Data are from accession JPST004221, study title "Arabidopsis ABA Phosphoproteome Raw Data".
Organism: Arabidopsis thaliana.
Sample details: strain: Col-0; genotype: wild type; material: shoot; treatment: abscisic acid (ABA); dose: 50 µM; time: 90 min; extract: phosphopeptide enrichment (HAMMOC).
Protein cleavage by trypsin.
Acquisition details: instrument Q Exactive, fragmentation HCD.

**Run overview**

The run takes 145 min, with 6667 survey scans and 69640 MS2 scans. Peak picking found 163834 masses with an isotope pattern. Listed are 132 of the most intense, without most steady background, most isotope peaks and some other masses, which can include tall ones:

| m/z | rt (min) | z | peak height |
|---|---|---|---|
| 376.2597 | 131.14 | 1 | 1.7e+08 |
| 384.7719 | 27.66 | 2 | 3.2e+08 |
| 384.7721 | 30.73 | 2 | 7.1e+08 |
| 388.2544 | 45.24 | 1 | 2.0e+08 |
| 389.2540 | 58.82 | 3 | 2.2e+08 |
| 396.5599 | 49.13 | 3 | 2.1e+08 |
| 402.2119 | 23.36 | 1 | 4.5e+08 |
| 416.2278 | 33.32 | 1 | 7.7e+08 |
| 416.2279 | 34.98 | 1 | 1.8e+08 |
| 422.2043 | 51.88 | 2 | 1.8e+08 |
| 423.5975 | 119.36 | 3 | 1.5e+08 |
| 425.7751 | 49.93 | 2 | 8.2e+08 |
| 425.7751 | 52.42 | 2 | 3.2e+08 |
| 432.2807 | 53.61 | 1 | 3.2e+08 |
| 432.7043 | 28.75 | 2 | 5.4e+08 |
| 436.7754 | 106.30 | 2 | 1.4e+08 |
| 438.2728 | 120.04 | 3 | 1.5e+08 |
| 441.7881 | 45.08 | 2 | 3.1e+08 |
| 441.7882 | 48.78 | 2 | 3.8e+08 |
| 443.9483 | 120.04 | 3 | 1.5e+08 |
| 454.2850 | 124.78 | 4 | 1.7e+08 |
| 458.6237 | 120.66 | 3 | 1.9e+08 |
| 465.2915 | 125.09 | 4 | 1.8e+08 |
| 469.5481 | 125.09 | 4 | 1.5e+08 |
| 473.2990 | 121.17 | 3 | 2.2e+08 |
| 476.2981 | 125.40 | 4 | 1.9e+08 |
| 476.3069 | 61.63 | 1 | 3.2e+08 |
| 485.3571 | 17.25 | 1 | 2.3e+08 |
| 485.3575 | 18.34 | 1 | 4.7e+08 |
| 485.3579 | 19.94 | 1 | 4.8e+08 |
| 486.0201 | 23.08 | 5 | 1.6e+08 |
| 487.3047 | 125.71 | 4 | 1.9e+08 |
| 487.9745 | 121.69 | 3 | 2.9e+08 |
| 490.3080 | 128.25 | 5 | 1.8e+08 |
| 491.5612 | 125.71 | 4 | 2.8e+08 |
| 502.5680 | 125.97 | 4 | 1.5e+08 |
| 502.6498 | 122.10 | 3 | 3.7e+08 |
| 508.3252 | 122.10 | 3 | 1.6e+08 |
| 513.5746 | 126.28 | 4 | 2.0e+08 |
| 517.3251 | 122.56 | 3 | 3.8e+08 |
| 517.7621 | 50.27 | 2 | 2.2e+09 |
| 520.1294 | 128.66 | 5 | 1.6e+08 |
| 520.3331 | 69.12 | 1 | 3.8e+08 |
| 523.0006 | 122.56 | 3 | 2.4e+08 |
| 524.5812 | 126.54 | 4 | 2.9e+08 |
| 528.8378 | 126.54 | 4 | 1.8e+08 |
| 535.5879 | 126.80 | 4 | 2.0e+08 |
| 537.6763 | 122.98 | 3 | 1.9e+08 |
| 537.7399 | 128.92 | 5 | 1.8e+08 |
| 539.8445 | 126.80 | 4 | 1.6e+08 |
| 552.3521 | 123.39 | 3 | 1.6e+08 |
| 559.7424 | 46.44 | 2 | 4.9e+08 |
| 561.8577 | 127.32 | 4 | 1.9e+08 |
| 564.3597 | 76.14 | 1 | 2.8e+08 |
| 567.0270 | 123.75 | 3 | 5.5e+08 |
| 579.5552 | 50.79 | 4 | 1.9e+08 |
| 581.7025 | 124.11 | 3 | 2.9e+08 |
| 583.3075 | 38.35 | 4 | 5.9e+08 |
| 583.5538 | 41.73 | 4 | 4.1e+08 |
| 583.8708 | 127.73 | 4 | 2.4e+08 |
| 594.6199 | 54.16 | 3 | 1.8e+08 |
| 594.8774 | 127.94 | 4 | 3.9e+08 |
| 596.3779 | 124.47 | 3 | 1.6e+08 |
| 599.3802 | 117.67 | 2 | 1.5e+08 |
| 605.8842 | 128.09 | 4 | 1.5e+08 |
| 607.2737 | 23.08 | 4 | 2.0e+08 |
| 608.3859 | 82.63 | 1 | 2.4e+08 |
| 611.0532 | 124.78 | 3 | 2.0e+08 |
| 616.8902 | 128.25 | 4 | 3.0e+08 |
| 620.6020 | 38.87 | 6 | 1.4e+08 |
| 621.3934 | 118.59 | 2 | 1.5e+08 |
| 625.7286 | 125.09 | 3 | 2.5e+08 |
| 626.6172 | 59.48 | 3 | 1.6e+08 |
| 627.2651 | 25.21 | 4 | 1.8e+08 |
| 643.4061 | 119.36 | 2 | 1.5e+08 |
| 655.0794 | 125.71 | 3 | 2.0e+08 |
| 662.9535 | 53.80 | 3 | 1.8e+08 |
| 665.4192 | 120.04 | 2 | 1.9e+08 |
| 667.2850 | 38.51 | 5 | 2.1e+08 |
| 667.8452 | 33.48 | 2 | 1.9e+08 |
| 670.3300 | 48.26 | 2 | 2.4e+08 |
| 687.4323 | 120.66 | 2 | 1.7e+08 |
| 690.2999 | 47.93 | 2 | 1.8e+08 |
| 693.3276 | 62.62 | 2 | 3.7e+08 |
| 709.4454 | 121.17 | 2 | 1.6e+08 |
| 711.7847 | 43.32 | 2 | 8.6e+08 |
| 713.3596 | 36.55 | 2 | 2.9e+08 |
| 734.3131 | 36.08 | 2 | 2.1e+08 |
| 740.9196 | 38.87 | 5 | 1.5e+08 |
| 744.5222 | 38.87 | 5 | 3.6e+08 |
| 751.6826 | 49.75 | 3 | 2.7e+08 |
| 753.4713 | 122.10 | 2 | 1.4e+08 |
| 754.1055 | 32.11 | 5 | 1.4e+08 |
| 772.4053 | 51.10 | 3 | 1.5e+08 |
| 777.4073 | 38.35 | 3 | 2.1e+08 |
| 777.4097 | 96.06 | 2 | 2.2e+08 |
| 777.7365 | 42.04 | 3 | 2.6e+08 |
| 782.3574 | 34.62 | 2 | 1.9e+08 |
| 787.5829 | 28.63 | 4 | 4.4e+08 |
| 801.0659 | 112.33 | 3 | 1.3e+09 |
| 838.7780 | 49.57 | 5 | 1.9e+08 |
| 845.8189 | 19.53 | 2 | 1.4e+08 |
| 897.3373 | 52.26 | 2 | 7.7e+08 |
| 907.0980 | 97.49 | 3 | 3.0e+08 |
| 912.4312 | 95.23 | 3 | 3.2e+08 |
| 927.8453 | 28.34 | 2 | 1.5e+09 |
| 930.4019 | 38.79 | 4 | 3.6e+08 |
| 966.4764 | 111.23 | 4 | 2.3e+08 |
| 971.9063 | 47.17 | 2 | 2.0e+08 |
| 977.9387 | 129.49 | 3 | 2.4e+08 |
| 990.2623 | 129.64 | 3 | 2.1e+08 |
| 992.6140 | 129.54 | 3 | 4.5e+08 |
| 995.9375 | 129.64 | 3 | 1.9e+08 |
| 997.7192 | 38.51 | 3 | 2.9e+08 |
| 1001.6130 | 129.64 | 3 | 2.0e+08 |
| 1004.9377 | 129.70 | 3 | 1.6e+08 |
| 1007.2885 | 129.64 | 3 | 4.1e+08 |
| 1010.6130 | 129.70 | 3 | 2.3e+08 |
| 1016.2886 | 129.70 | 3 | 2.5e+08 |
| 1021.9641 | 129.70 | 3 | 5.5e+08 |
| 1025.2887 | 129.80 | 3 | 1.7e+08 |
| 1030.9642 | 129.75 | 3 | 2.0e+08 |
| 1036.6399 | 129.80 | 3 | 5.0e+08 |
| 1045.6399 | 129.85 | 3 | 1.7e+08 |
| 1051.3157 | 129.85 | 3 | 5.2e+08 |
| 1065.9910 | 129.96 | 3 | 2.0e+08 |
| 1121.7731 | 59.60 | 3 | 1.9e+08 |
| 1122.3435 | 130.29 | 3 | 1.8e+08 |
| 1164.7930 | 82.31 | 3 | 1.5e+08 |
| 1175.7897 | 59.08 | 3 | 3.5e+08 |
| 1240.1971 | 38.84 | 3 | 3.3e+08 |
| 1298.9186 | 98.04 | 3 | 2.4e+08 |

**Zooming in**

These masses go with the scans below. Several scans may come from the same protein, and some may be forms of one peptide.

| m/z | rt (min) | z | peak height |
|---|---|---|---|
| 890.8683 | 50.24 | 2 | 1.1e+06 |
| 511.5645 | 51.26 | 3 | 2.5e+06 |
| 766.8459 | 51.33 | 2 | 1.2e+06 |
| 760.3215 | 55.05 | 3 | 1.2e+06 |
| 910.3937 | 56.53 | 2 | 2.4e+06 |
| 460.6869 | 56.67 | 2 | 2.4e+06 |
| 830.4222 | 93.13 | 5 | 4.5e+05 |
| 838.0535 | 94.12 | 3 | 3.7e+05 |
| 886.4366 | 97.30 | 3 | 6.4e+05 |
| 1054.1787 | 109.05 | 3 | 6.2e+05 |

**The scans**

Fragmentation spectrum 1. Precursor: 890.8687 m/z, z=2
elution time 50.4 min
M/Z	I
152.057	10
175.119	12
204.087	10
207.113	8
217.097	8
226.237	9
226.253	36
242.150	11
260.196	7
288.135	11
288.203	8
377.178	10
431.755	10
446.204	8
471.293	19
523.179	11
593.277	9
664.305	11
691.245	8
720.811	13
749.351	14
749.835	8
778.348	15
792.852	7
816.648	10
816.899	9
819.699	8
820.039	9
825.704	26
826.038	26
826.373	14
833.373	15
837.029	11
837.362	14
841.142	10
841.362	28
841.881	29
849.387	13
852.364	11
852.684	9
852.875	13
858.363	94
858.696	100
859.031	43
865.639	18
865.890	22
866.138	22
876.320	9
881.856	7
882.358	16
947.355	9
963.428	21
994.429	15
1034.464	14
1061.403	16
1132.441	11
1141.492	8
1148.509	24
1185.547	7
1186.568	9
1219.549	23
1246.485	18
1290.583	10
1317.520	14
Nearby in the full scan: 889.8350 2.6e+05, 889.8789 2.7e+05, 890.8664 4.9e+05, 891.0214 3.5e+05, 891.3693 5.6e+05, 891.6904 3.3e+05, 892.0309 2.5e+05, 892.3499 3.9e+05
Best match: FSASAANANANAS(ph)FSDR - good; FSASAANANANASFS(ph)DR - speculative
From: RING-H2 finger protein ATL68 (ATL68, Q9M313)
Fragment annotation, assuming the first:
* 841.881 = precursor-H3PO4++
* 1148.509 = y11-H3PO4
* 1219.549 = y12-H3PO4
* 963.428 = y9-H3PO4
* 1246.485 = y11
* 882.358 = precursor-NH3++
* 1061.403 = y9
* 778.348 = y7-H3PO4
* 1034.464 = y10-H3PO4
* 1317.520 = y12
* 849.387 = y8-H3PO4
* 175.119 = y1
* 288.135 = b3-H2O
* 1132.441 = y10
* 664.305 = y6-H3PO4
* 377.178 = y3
* 1290.583 = y13-H3PO4
* 947.355 = y8
* 876.320 = y7
* 207.113 = a2
* 217.097 = b2-H2O
* 446.204 = b5-H2O
* 691.245 = y5
* 881.856 = precursor-H2O++

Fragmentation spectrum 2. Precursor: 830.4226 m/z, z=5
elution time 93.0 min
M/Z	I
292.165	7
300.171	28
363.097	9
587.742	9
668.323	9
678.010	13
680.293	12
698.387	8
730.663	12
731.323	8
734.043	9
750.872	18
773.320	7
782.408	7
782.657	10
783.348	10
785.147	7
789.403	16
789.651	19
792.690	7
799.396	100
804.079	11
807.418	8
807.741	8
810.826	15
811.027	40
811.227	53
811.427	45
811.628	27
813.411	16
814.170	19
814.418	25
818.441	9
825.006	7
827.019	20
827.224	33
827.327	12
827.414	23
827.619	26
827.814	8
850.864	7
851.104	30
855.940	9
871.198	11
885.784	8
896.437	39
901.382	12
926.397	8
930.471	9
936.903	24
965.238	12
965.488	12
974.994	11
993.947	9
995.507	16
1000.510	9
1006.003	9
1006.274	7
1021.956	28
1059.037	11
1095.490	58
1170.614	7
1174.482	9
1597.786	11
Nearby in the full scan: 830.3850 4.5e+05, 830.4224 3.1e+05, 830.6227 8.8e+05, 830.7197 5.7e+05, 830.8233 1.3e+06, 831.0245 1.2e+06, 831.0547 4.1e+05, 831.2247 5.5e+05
Best match: KYGPDGT(ph)VVALSPKPISSAPAPSHLPPPSSHVIDFSASEK - tentative; KYGPDGTVVALS(ph)PKPISSAPAPSHLPPPSSHVIDFSASEK - tentative
From: AT-hook motif nuclear-localized protein 1 (AHL1, Q8VYJ2)
Fragment annotation, assuming the first:
* 799.396 = y15++
* 811.227 = precursor-H3PO4^5 13C2
* 811.427 = precursor-H3PO4^5 13C3
* 811.027 = precursor-H3PO4^5 13C
* 896.437 = y8
* 827.224 = precursor-NH3^5 13C
* 851.104 = b25+++
* 827.019 = precursor-NH3^5
* 750.872 = y14++
* 995.507 = y9
* 813.411 = b24+++
* 810.826 = precursor-H3PO4^5
* 678.010 = y19+++
* 974.994 = b19++
* 1059.037 = b21++
* 1597.786 = y15
* 783.348 = y7
* 855.940 = y16++
* 668.323 = y6
* 734.043 = y21+++
* 930.471 = b18-H2O++
* 885.784 = y26+++
* 698.387 = b14-H3PO4++
* 1170.614 = b12-H3PO4
* 292.165 = b2

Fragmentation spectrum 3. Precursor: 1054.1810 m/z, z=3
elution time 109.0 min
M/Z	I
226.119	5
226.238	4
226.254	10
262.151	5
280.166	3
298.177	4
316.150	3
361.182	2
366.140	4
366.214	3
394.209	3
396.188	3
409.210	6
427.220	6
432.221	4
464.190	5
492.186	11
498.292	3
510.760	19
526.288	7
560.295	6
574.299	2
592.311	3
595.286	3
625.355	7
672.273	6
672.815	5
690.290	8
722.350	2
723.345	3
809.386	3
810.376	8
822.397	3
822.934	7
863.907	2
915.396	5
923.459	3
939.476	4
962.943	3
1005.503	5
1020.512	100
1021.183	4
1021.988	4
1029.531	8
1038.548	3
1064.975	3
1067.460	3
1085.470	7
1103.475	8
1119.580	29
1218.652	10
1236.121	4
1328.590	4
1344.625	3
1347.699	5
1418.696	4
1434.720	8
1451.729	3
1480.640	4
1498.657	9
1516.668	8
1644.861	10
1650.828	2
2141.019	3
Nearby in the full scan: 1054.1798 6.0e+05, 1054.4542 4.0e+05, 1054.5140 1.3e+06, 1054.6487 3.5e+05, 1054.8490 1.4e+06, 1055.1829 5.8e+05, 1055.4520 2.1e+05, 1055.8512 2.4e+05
Best match: NS(ph)PLPTPQSTPQSTPLSEVVPLSQYAADR - firm
From: RING-H2 finger protein ATL68 (ATL68, Q9M313)
Fragment annotation:
* 1020.512 = y9
* 1119.580 = y10
* 510.760 = y9++
* 492.186 = b4
* 1644.861 = y15
* 1218.652 = y11
* 1498.657 = b14-H2O
* 810.376 = y7
* 1103.475 = b10
* 690.290 = b6
* 1029.531 = y19++
* 1516.668 = b14
* 1434.720 = y13
* 1085.470 = b10-H2O
* 822.934 = y15++
* 625.355 = PLSEVV internal
* 526.288 = PLSEV internal
* 427.220 = PLSE internal
* 672.273 = b6-H2O
* 560.295 = y10++
* 1005.503 = b10-H3PO4
* 464.190 = a4
* 1347.699 = y12
* 226.119 = PQ internal
* 915.396 = b8
* 1236.121 = y23++
* 1418.696 = b14-H3PO4
* 1328.590 = b12
* 432.221 = y4
* 298.177 = PLS internal
* 394.209 = b4-H3PO4
* 592.311 = b6-H3PO4
* 280.166 = PLS-H2O internal
* 923.459 = y8
* 2141.019 = b20
* 316.150 = SEV internal
* 723.345 = y6
* 595.286 = y5
* 361.182 = y3

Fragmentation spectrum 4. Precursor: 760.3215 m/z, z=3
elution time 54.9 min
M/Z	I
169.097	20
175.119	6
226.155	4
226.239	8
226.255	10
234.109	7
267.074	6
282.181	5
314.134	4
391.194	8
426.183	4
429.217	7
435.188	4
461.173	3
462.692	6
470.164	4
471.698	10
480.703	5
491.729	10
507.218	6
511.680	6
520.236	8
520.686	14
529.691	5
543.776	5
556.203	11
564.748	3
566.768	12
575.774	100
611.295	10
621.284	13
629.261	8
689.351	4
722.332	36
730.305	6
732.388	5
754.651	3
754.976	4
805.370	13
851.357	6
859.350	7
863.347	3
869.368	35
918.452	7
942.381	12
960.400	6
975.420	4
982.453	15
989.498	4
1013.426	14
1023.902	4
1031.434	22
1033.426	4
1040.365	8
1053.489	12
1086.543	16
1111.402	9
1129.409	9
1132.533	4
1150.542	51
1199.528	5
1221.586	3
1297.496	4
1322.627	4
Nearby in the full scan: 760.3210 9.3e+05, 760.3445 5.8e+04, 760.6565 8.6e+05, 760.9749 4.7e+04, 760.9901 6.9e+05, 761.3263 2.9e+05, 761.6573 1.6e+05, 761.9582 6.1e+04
Best match: VS(ph)PSEM(ox)TETAPAIM(ox)TTESER - firm
From: carnosine N-methyltransferase (AT9943_LOCUS8260, A0A7G2EGS3)
Fragment annotation:
* 575.774 = y10++
* 1150.542 = y10
* 722.332 = y6
* 869.368 = y7
* 1031.434 = b10-H3PO4
* 169.097 = b2-H3PO4
* 1086.543 = y10-CH4SO
* 982.453 = y8
* 805.370 = y7-CH4SO
* 621.284 = y5
* 566.768 = y10-H2O++
* 1053.489 = y9
* 611.295 = y11++
* 491.729 = y8++
* 1129.409 = b10
* 1111.402 = b10-H2O
* 520.236 = y4
* 629.261 = b6-H3PO4
* 391.194 = y3
* 1040.365 = b9-H2O
* 429.217 = PAIM(ox) internal
* 859.350 = b8-H3PO4
* 918.452 = y8-CH4SO
* 175.119 = y1
* 730.305 = b7-H3PO4
* 851.357 = y7-H2O
* 960.400 = b9-H3PO4
* 267.074 = b2
* 543.776 = y10-CH4SO++
* 1199.528 = b12-H3PO4
* 282.181 = PAI internal
* 1297.496 = b12
* 1132.533 = y10-H2O
* 435.188 = y7++
* 314.134 = PSE internal
* 1322.627 = y12
* 426.183 = y7-H2O++
* 461.173 = PSEM(ox) internal
* 1221.586 = y11
* 754.651 = precursor-NH3+++

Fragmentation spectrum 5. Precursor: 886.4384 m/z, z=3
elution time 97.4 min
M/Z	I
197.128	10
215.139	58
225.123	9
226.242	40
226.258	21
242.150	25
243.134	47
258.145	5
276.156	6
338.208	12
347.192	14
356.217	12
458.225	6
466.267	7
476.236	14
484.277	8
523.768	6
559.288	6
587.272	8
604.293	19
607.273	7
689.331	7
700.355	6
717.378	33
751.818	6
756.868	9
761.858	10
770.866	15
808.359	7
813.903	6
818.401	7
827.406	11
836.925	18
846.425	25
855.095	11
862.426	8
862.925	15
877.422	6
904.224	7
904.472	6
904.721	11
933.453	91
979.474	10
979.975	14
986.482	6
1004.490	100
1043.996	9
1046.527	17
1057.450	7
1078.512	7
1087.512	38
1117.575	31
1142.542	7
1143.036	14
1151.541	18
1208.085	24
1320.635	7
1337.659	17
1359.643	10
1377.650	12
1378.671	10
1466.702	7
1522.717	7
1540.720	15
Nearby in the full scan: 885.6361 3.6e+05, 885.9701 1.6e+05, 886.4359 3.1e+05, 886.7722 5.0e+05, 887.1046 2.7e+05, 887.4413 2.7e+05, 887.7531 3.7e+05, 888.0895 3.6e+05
Best match: EILQSESFKEEGYLASELQEAEK - firm
From: Patellin-2 (PATL2, Q56ZI2)
Fragment annotation:
* 1004.490 = y9
* 933.453 = y8
* 215.139 = a2
* 243.134 = b2
* 1087.512 = y19++
* 717.378 = y6
* 1117.575 = y10
* 242.150 = LQ internal
* 846.425 = y7
* 1208.085 = y21++
* 604.293 = y5
* 1151.541 = y20++
* 1337.659 = y12
* 770.866 = b13++
* 862.925 = b15++
* 1540.720 = b13
* 979.975 = y17++ 13C
* 476.236 = y4
* 1143.036 = y20-NH3++
* 347.192 = y3
* 338.208 = b3-H2O
* 356.217 = b3
* 1377.650 = b12
* 827.406 = b14++
* 1359.643 = b12-H2O
* 761.858 = b13-H2O++
* 979.474 = y17++
* 225.123 = b2-H2O
* 1043.996 = y18++
* 484.277 = b4
* 587.272 = y5-NH3
* 862.426 = y15++
* 818.401 = b14-H2O++
* 1466.702 = y13
* 466.267 = b4-H2O
* 689.331 = b12++
* 1320.635 = b11
* 1142.542 = y20-H2O++
* 1522.717 = b13-H2O
* 1078.512 = y19-H2O++
* 559.288 = y10++
* 276.156 = y2
* 986.482 = y9-H2O
* 458.225 = y4-H2O
* 700.355 = b6
* 258.145 = y2-H2O

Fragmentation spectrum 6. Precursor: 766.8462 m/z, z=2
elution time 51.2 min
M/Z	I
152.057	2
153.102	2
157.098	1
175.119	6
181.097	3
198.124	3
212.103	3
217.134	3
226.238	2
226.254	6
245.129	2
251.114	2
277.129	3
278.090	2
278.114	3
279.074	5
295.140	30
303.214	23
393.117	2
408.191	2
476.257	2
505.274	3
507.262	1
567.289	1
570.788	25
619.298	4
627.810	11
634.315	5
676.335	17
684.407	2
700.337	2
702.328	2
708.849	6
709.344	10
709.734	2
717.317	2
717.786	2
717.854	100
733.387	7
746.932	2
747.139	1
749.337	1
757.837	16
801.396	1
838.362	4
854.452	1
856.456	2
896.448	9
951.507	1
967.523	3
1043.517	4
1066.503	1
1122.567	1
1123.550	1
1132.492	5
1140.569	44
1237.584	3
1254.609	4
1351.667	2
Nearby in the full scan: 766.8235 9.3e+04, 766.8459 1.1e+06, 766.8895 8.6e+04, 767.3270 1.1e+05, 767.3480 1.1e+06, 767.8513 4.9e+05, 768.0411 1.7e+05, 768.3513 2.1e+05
Best match: T(ph)PNPFYVESDKR - firm
From: DGCR14-like protein (F17A17.13, Q9S7V6)
Fragment annotation:
* 717.854 = precursor-H3PO4++
* 1140.569 = y9
* 295.140 = b3-H3PO4
* 570.788 = y9++
* 303.214 = y2
* 676.335 = y11++
* 757.837 = precursor-H2O++
* 627.810 = y10++
* 896.448 = y7
* 733.387 = y6
* 175.119 = y1
* 279.074 = b2
* 634.315 = y5
* 1132.492 = b10-H3PO4
* 619.298 = y10-NH3++
* 1254.609 = y10
* 1043.517 = y8
* 1237.584 = y10-NH3
* 181.097 = b2-H3PO4
* 212.103 = PN internal
* 505.274 = y4
* 217.134 = PF-CO internal
* 245.129 = PF internal
* 408.191 = PFY internal
* 393.117 = b3
* 1351.667 = y11
* 702.328 = b6-H3PO4
* 1123.550 = y9-NH3
* 507.262 = PFYV internal
* 1122.567 = y9-H2O
* 801.396 = b7-H3PO4

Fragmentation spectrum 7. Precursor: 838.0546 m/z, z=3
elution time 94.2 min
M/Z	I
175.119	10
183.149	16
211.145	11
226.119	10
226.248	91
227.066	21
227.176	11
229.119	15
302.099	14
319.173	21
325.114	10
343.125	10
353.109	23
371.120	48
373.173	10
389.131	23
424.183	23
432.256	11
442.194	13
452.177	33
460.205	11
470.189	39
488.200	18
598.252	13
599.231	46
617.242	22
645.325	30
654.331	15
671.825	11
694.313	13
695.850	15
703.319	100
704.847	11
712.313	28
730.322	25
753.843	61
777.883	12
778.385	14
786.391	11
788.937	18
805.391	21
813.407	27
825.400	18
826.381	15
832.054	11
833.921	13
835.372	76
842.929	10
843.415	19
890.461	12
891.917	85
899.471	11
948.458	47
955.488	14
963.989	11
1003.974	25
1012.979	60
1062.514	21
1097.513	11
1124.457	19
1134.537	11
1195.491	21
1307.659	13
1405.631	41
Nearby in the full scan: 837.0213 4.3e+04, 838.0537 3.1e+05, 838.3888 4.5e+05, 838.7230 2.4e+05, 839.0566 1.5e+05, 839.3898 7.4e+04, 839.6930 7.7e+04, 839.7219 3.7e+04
Best match: EDGSVEILYTPIAGSS(ph)PM(ox)HISGR - fair; EDGSVEILYTPIAGS(ph)SPM(ox)HISGR - speculative
From: DGCR14-like protein (F17A17.13, Q9S7V6)
Fragment annotation, assuming the first:
* 703.319 = y13++
* 891.917 = y16++
* 835.372 = y15++
* 753.843 = y14++
* 1012.979 = y18++
* 371.120 = b4-H2O
* 948.458 = y17++
* 599.231 = b6-H2O
* 1405.631 = y13
* 470.189 = b5-H2O
* 712.313 = b7-H2O
* 813.407 = y7
* 730.322 = b7
* 1003.974 = y18-H2O++
* 389.131 = b4
* 617.242 = b6
* 227.066 = b2-H2O
* 319.173 = y3
* 1062.514 = y19++
* 1195.491 = y11
* 805.391 = precursor-H3PO4+++
* 843.415 = b8
* 1124.457 = y10
* 488.200 = b5
* 825.400 = b8-H2O
* 183.149 = PI-CO internal
* 654.331 = y13-H3PO4++
* 229.119 = VE internal
* 302.099 = b3
* 694.313 = y13-H2O++
* 598.252 = y11++
* 1307.659 = y13-H3PO4
* 1134.537 = y21++
* 832.054 = precursor-H2O+++
* 786.391 = y15-H3PO4++
* 899.471 = y17-H3PO4++
* 704.847 = y14-H3PO4++
* 460.205 = a5
* 227.176 = IL internal
* 963.989 = y18-H3PO4++
* 211.145 = PI internal
* 432.256 = y4
* 373.173 = GSVE internal
* 842.929 = y16-H3PO4++
* 175.119 = y1

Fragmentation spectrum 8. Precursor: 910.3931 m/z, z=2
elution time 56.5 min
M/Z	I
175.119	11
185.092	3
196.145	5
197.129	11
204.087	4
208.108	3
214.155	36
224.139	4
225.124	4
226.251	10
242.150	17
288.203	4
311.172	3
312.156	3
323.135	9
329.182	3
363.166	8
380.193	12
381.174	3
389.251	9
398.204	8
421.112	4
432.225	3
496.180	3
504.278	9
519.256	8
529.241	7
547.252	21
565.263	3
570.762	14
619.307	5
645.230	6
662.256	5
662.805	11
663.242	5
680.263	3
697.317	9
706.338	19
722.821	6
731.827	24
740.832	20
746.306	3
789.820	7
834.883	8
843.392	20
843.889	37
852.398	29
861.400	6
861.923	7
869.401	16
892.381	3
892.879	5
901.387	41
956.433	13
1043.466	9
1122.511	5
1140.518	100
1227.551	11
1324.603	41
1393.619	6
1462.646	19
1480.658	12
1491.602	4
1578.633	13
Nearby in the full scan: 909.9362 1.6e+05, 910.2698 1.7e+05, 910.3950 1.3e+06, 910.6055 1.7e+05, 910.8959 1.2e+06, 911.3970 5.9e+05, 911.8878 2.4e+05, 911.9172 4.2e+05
Best match: QISS(ph)PSPSSYSDDTLR - firm
From: DGCR14-like protein (F17A17.13, Q9S7V6)
Fragment annotation:
* 1140.518 = y10
* 1324.603 = y12
* 901.387 = precursor-H2O++
* 214.155 = a2
* 740.832 = y14-H3PO4++
* 706.338 = y6
* 242.150 = b2
* 869.401 = y7
* 570.762 = y10++
* 956.433 = y8
* 1578.633 = y14
* 1480.658 = y14-H3PO4
* 662.805 = y12++
* 1227.551 = y11
* 175.119 = y1
* 389.251 = y3
* 697.317 = y13-H3PO4++
* 1043.466 = y9
* 504.278 = y4
* 398.204 = b4-H3PO4
* 789.820 = y14++
* 861.400 = precursor-H3PO4++
* 1393.619 = y13-H3PO4
* 662.256 = b6-H2O
* 1122.511 = y10-H2O
* 663.242 = b6-NH3
* 619.307 = y5
* 224.139 = b2-H2O
* 1491.602 = y13
* 288.203 = y2
* 225.124 = b2-NH3
* 496.180 = b4
* 329.182 = b3
* 746.306 = y13++
* 312.156 = b3-NH3
* 680.263 = b6
* 185.092 = PS internal
* 311.172 = b3-H2O

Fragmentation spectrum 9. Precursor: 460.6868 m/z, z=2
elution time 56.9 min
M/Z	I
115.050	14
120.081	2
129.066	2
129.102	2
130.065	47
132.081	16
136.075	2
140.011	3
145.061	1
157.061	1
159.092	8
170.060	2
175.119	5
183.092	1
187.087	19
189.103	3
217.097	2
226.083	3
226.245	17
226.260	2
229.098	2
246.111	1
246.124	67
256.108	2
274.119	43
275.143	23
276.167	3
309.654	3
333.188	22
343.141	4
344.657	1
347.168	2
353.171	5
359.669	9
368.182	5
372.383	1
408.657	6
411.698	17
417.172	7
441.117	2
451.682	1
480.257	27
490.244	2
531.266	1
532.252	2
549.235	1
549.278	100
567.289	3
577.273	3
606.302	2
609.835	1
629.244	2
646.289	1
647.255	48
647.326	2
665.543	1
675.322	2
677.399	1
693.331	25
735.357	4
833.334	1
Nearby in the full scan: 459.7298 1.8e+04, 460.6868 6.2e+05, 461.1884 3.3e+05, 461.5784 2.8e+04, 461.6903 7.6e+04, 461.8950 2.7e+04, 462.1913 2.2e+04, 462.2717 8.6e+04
Best match: SWS(ph)FGTR - firm
From: hypothetical protein (At4g23530, A0A178V5E1)
Fragment annotation:
* 549.278 = y5-H3PO4
* 246.124 = a2
* 647.255 = y5
* 274.119 = b2
* 480.257 = y4
* 275.143 = y5-H3PO4++
* 333.188 = y3
* 411.698 = precursor-H3PO4++
* 159.092 = immonium W
* 417.172 = y6++
* 408.657 = y6-NH3++
* 175.119 = y1
* 368.182 = y6-H3PO4++
* 735.357 = y6-H3PO4
* 343.141 = b3-H3PO4
* 276.167 = y2
* 441.117 = b3
* 256.108 = b2-H2O
* 629.244 = y5-H2O
* 120.081 = immonium F
* 451.682 = precursor-H2O++
* 833.334 = y6

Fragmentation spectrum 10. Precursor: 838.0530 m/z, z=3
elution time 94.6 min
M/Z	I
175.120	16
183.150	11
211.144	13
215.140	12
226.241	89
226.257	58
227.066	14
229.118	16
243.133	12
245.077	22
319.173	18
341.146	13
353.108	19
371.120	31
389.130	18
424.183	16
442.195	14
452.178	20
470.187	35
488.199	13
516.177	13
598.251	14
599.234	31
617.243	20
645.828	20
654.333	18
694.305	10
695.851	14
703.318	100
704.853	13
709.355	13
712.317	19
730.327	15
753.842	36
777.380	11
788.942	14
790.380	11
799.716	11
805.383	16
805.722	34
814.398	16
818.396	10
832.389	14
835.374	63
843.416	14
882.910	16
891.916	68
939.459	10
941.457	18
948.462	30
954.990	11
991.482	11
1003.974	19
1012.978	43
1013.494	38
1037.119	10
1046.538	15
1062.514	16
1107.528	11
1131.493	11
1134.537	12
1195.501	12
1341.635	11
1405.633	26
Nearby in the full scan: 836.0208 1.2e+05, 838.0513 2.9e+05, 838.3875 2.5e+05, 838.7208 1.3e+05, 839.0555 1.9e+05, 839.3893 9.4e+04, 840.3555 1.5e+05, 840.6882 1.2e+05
Best match: EDGSVEILYTPIAGSS(ph)PM(ox)HISGR - fair; EDGSVEILYTPIAGS(ph)SPM(ox)HISGR - speculative
From: DGCR14-like protein (F17A17.13, Q9S7V6)
Fragment annotation, assuming the first:
* 703.318 = y13++
* 891.916 = y16++
* 835.374 = y15++
* 1012.978 = y18++
* 753.842 = y14++
* 470.187 = b5-H2O
* 371.120 = b4-H2O
* 599.234 = b6-H2O
* 948.462 = y17++
* 1405.633 = y13
* 245.077 = b2
* 617.243 = b6
* 712.317 = b7-H2O
* 1003.974 = y18-H2O++
* 319.173 = y3
* 389.130 = b4
* 654.333 = y13-H3PO4++
* 229.118 = VE internal
* 175.120 = y1
* 1062.514 = y19++
* 882.910 = y16-H2O++
* 730.327 = b7
* 227.066 = b2-H2O
* 598.251 = y11++
* 843.416 = b8
* 704.853 = y14-H3PO4++
* 211.144 = PI internal
* 488.199 = b5
* 215.140 = EI-CO internal
* 243.133 = EI internal
* 1195.501 = y11
* 1134.537 = y21++
* 1341.635 = y13-CH4SO
* 1107.528 = b10
* 183.150 = PI-CO internal
* 1131.493 = y11-CH4SO
* 939.459 = y17-H2O++

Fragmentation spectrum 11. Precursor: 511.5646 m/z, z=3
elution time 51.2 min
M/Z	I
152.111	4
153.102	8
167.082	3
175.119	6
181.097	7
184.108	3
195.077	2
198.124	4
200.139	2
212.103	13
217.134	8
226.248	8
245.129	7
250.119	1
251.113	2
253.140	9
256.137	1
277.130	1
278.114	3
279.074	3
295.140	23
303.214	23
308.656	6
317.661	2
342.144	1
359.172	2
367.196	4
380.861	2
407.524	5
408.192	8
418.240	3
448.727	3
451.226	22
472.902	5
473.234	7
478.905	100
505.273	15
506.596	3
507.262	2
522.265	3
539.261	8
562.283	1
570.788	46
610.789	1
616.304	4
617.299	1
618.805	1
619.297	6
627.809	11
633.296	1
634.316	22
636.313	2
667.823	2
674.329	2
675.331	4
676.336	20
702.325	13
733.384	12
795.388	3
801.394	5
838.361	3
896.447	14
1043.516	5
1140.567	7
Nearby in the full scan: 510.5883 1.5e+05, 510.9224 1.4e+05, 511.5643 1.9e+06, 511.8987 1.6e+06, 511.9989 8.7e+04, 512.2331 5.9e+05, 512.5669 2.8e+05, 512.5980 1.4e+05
The same neutral mass as scan 6, in a different charge state and at about the same time. Shared peaks include scan 6's y5, y6, y7, y8, y9, y9++, y10++ and y11++.
Best match: T(ph)PNPFYVESDKR - firm
From: DGCR14-like protein (F17A17.13, Q9S7V6)
Fragment annotation:
* 478.905 = precursor-H3PO4+++
* 570.788 = y9++
* 303.214 = y2
* 295.140 = b3-H3PO4
* 634.316 = y5
* 451.226 = y11+++
* 676.336 = y11++
* 505.273 = y4
* 896.447 = y7
* 212.103 = PN internal
* 702.325 = b6-H3PO4
* 733.384 = y6
* 627.809 = y10++
* 253.140 = y4++
* 408.192 = PFY internal
* 539.261 = b5-H3PO4
* 217.134 = PF-CO internal
* 1140.567 = y9
* 245.129 = PF internal
* 181.097 = b2-H3PO4
* 619.297 = y10-NH3++
* 175.119 = y1
* 308.656 = y5-H2O++
* 1043.516 = y8
* 801.394 = b7-H3PO4
* 616.304 = y5-H2O
* 152.111 = y2++
* 367.196 = y6++
* 448.727 = y7++
* 522.265 = y8++
* 184.108 = PN-CO internal
* 279.074 = b2
* 418.240 = y3
* 317.661 = y5++
* 380.861 = y9+++
* 507.262 = PFYV internal
* 667.823 = y11-NH3++
* 359.172 = NPF internal
* 618.805 = y10-H2O++

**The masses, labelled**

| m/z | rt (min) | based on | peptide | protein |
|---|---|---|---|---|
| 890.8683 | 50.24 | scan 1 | FSASAANANANAS(ph)FSDR (site uncertain) | ATL68 |
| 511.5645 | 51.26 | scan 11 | T(ph)PNPFYVESDKR | F17A17.13 |
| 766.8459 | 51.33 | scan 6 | T(ph)PNPFYVESDKR | F17A17.13 |
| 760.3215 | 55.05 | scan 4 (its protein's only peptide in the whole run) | VS(ph)PSEM(ox)TETAPAIM(ox)TTESER | carnosine N-methyltransferase (A0A7G2EGS3) (rests on one peptide) |
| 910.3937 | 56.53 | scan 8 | QISS(ph)PSPSSYSDDTLR | F17A17.13 |
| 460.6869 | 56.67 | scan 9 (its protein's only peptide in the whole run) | SWS(ph)FGTR | hypothetical protein (A0A178V5E1) (rests on one peptide) |
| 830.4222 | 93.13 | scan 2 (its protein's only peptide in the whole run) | KYGPDGT(ph)VVALSPKPISSAPAPSHLPPPSSHVIDFSASEK (site uncertain) | AHL1 (rests on one peptide) |
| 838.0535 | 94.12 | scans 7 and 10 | EDGSVEILYTPIAGSS(ph)PM(ox)HISGR (site uncertain) | F17A17.13 |
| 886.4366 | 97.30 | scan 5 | EILQSESFKEEGYLASELQEAEK | PATL2 |
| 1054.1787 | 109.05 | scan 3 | NS(ph)PLPTPQSTPQSTPLSEVVPLSQYAADR | ATL68 |

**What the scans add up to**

- Scans 1 and 3: 2 peptides of RING-H2 finger protein ATL68 (ATL68, Q9M313). These scans cover residues 58-74 and 179-207 of its 212 residues.
- Scans 6, 7, 8, 10 and 11: 3 peptides of DGCR14-like protein (F17A17.13, Q9S7V6). These scans cover residues 11-26, 291-313 and 329-340 of its 508 residues.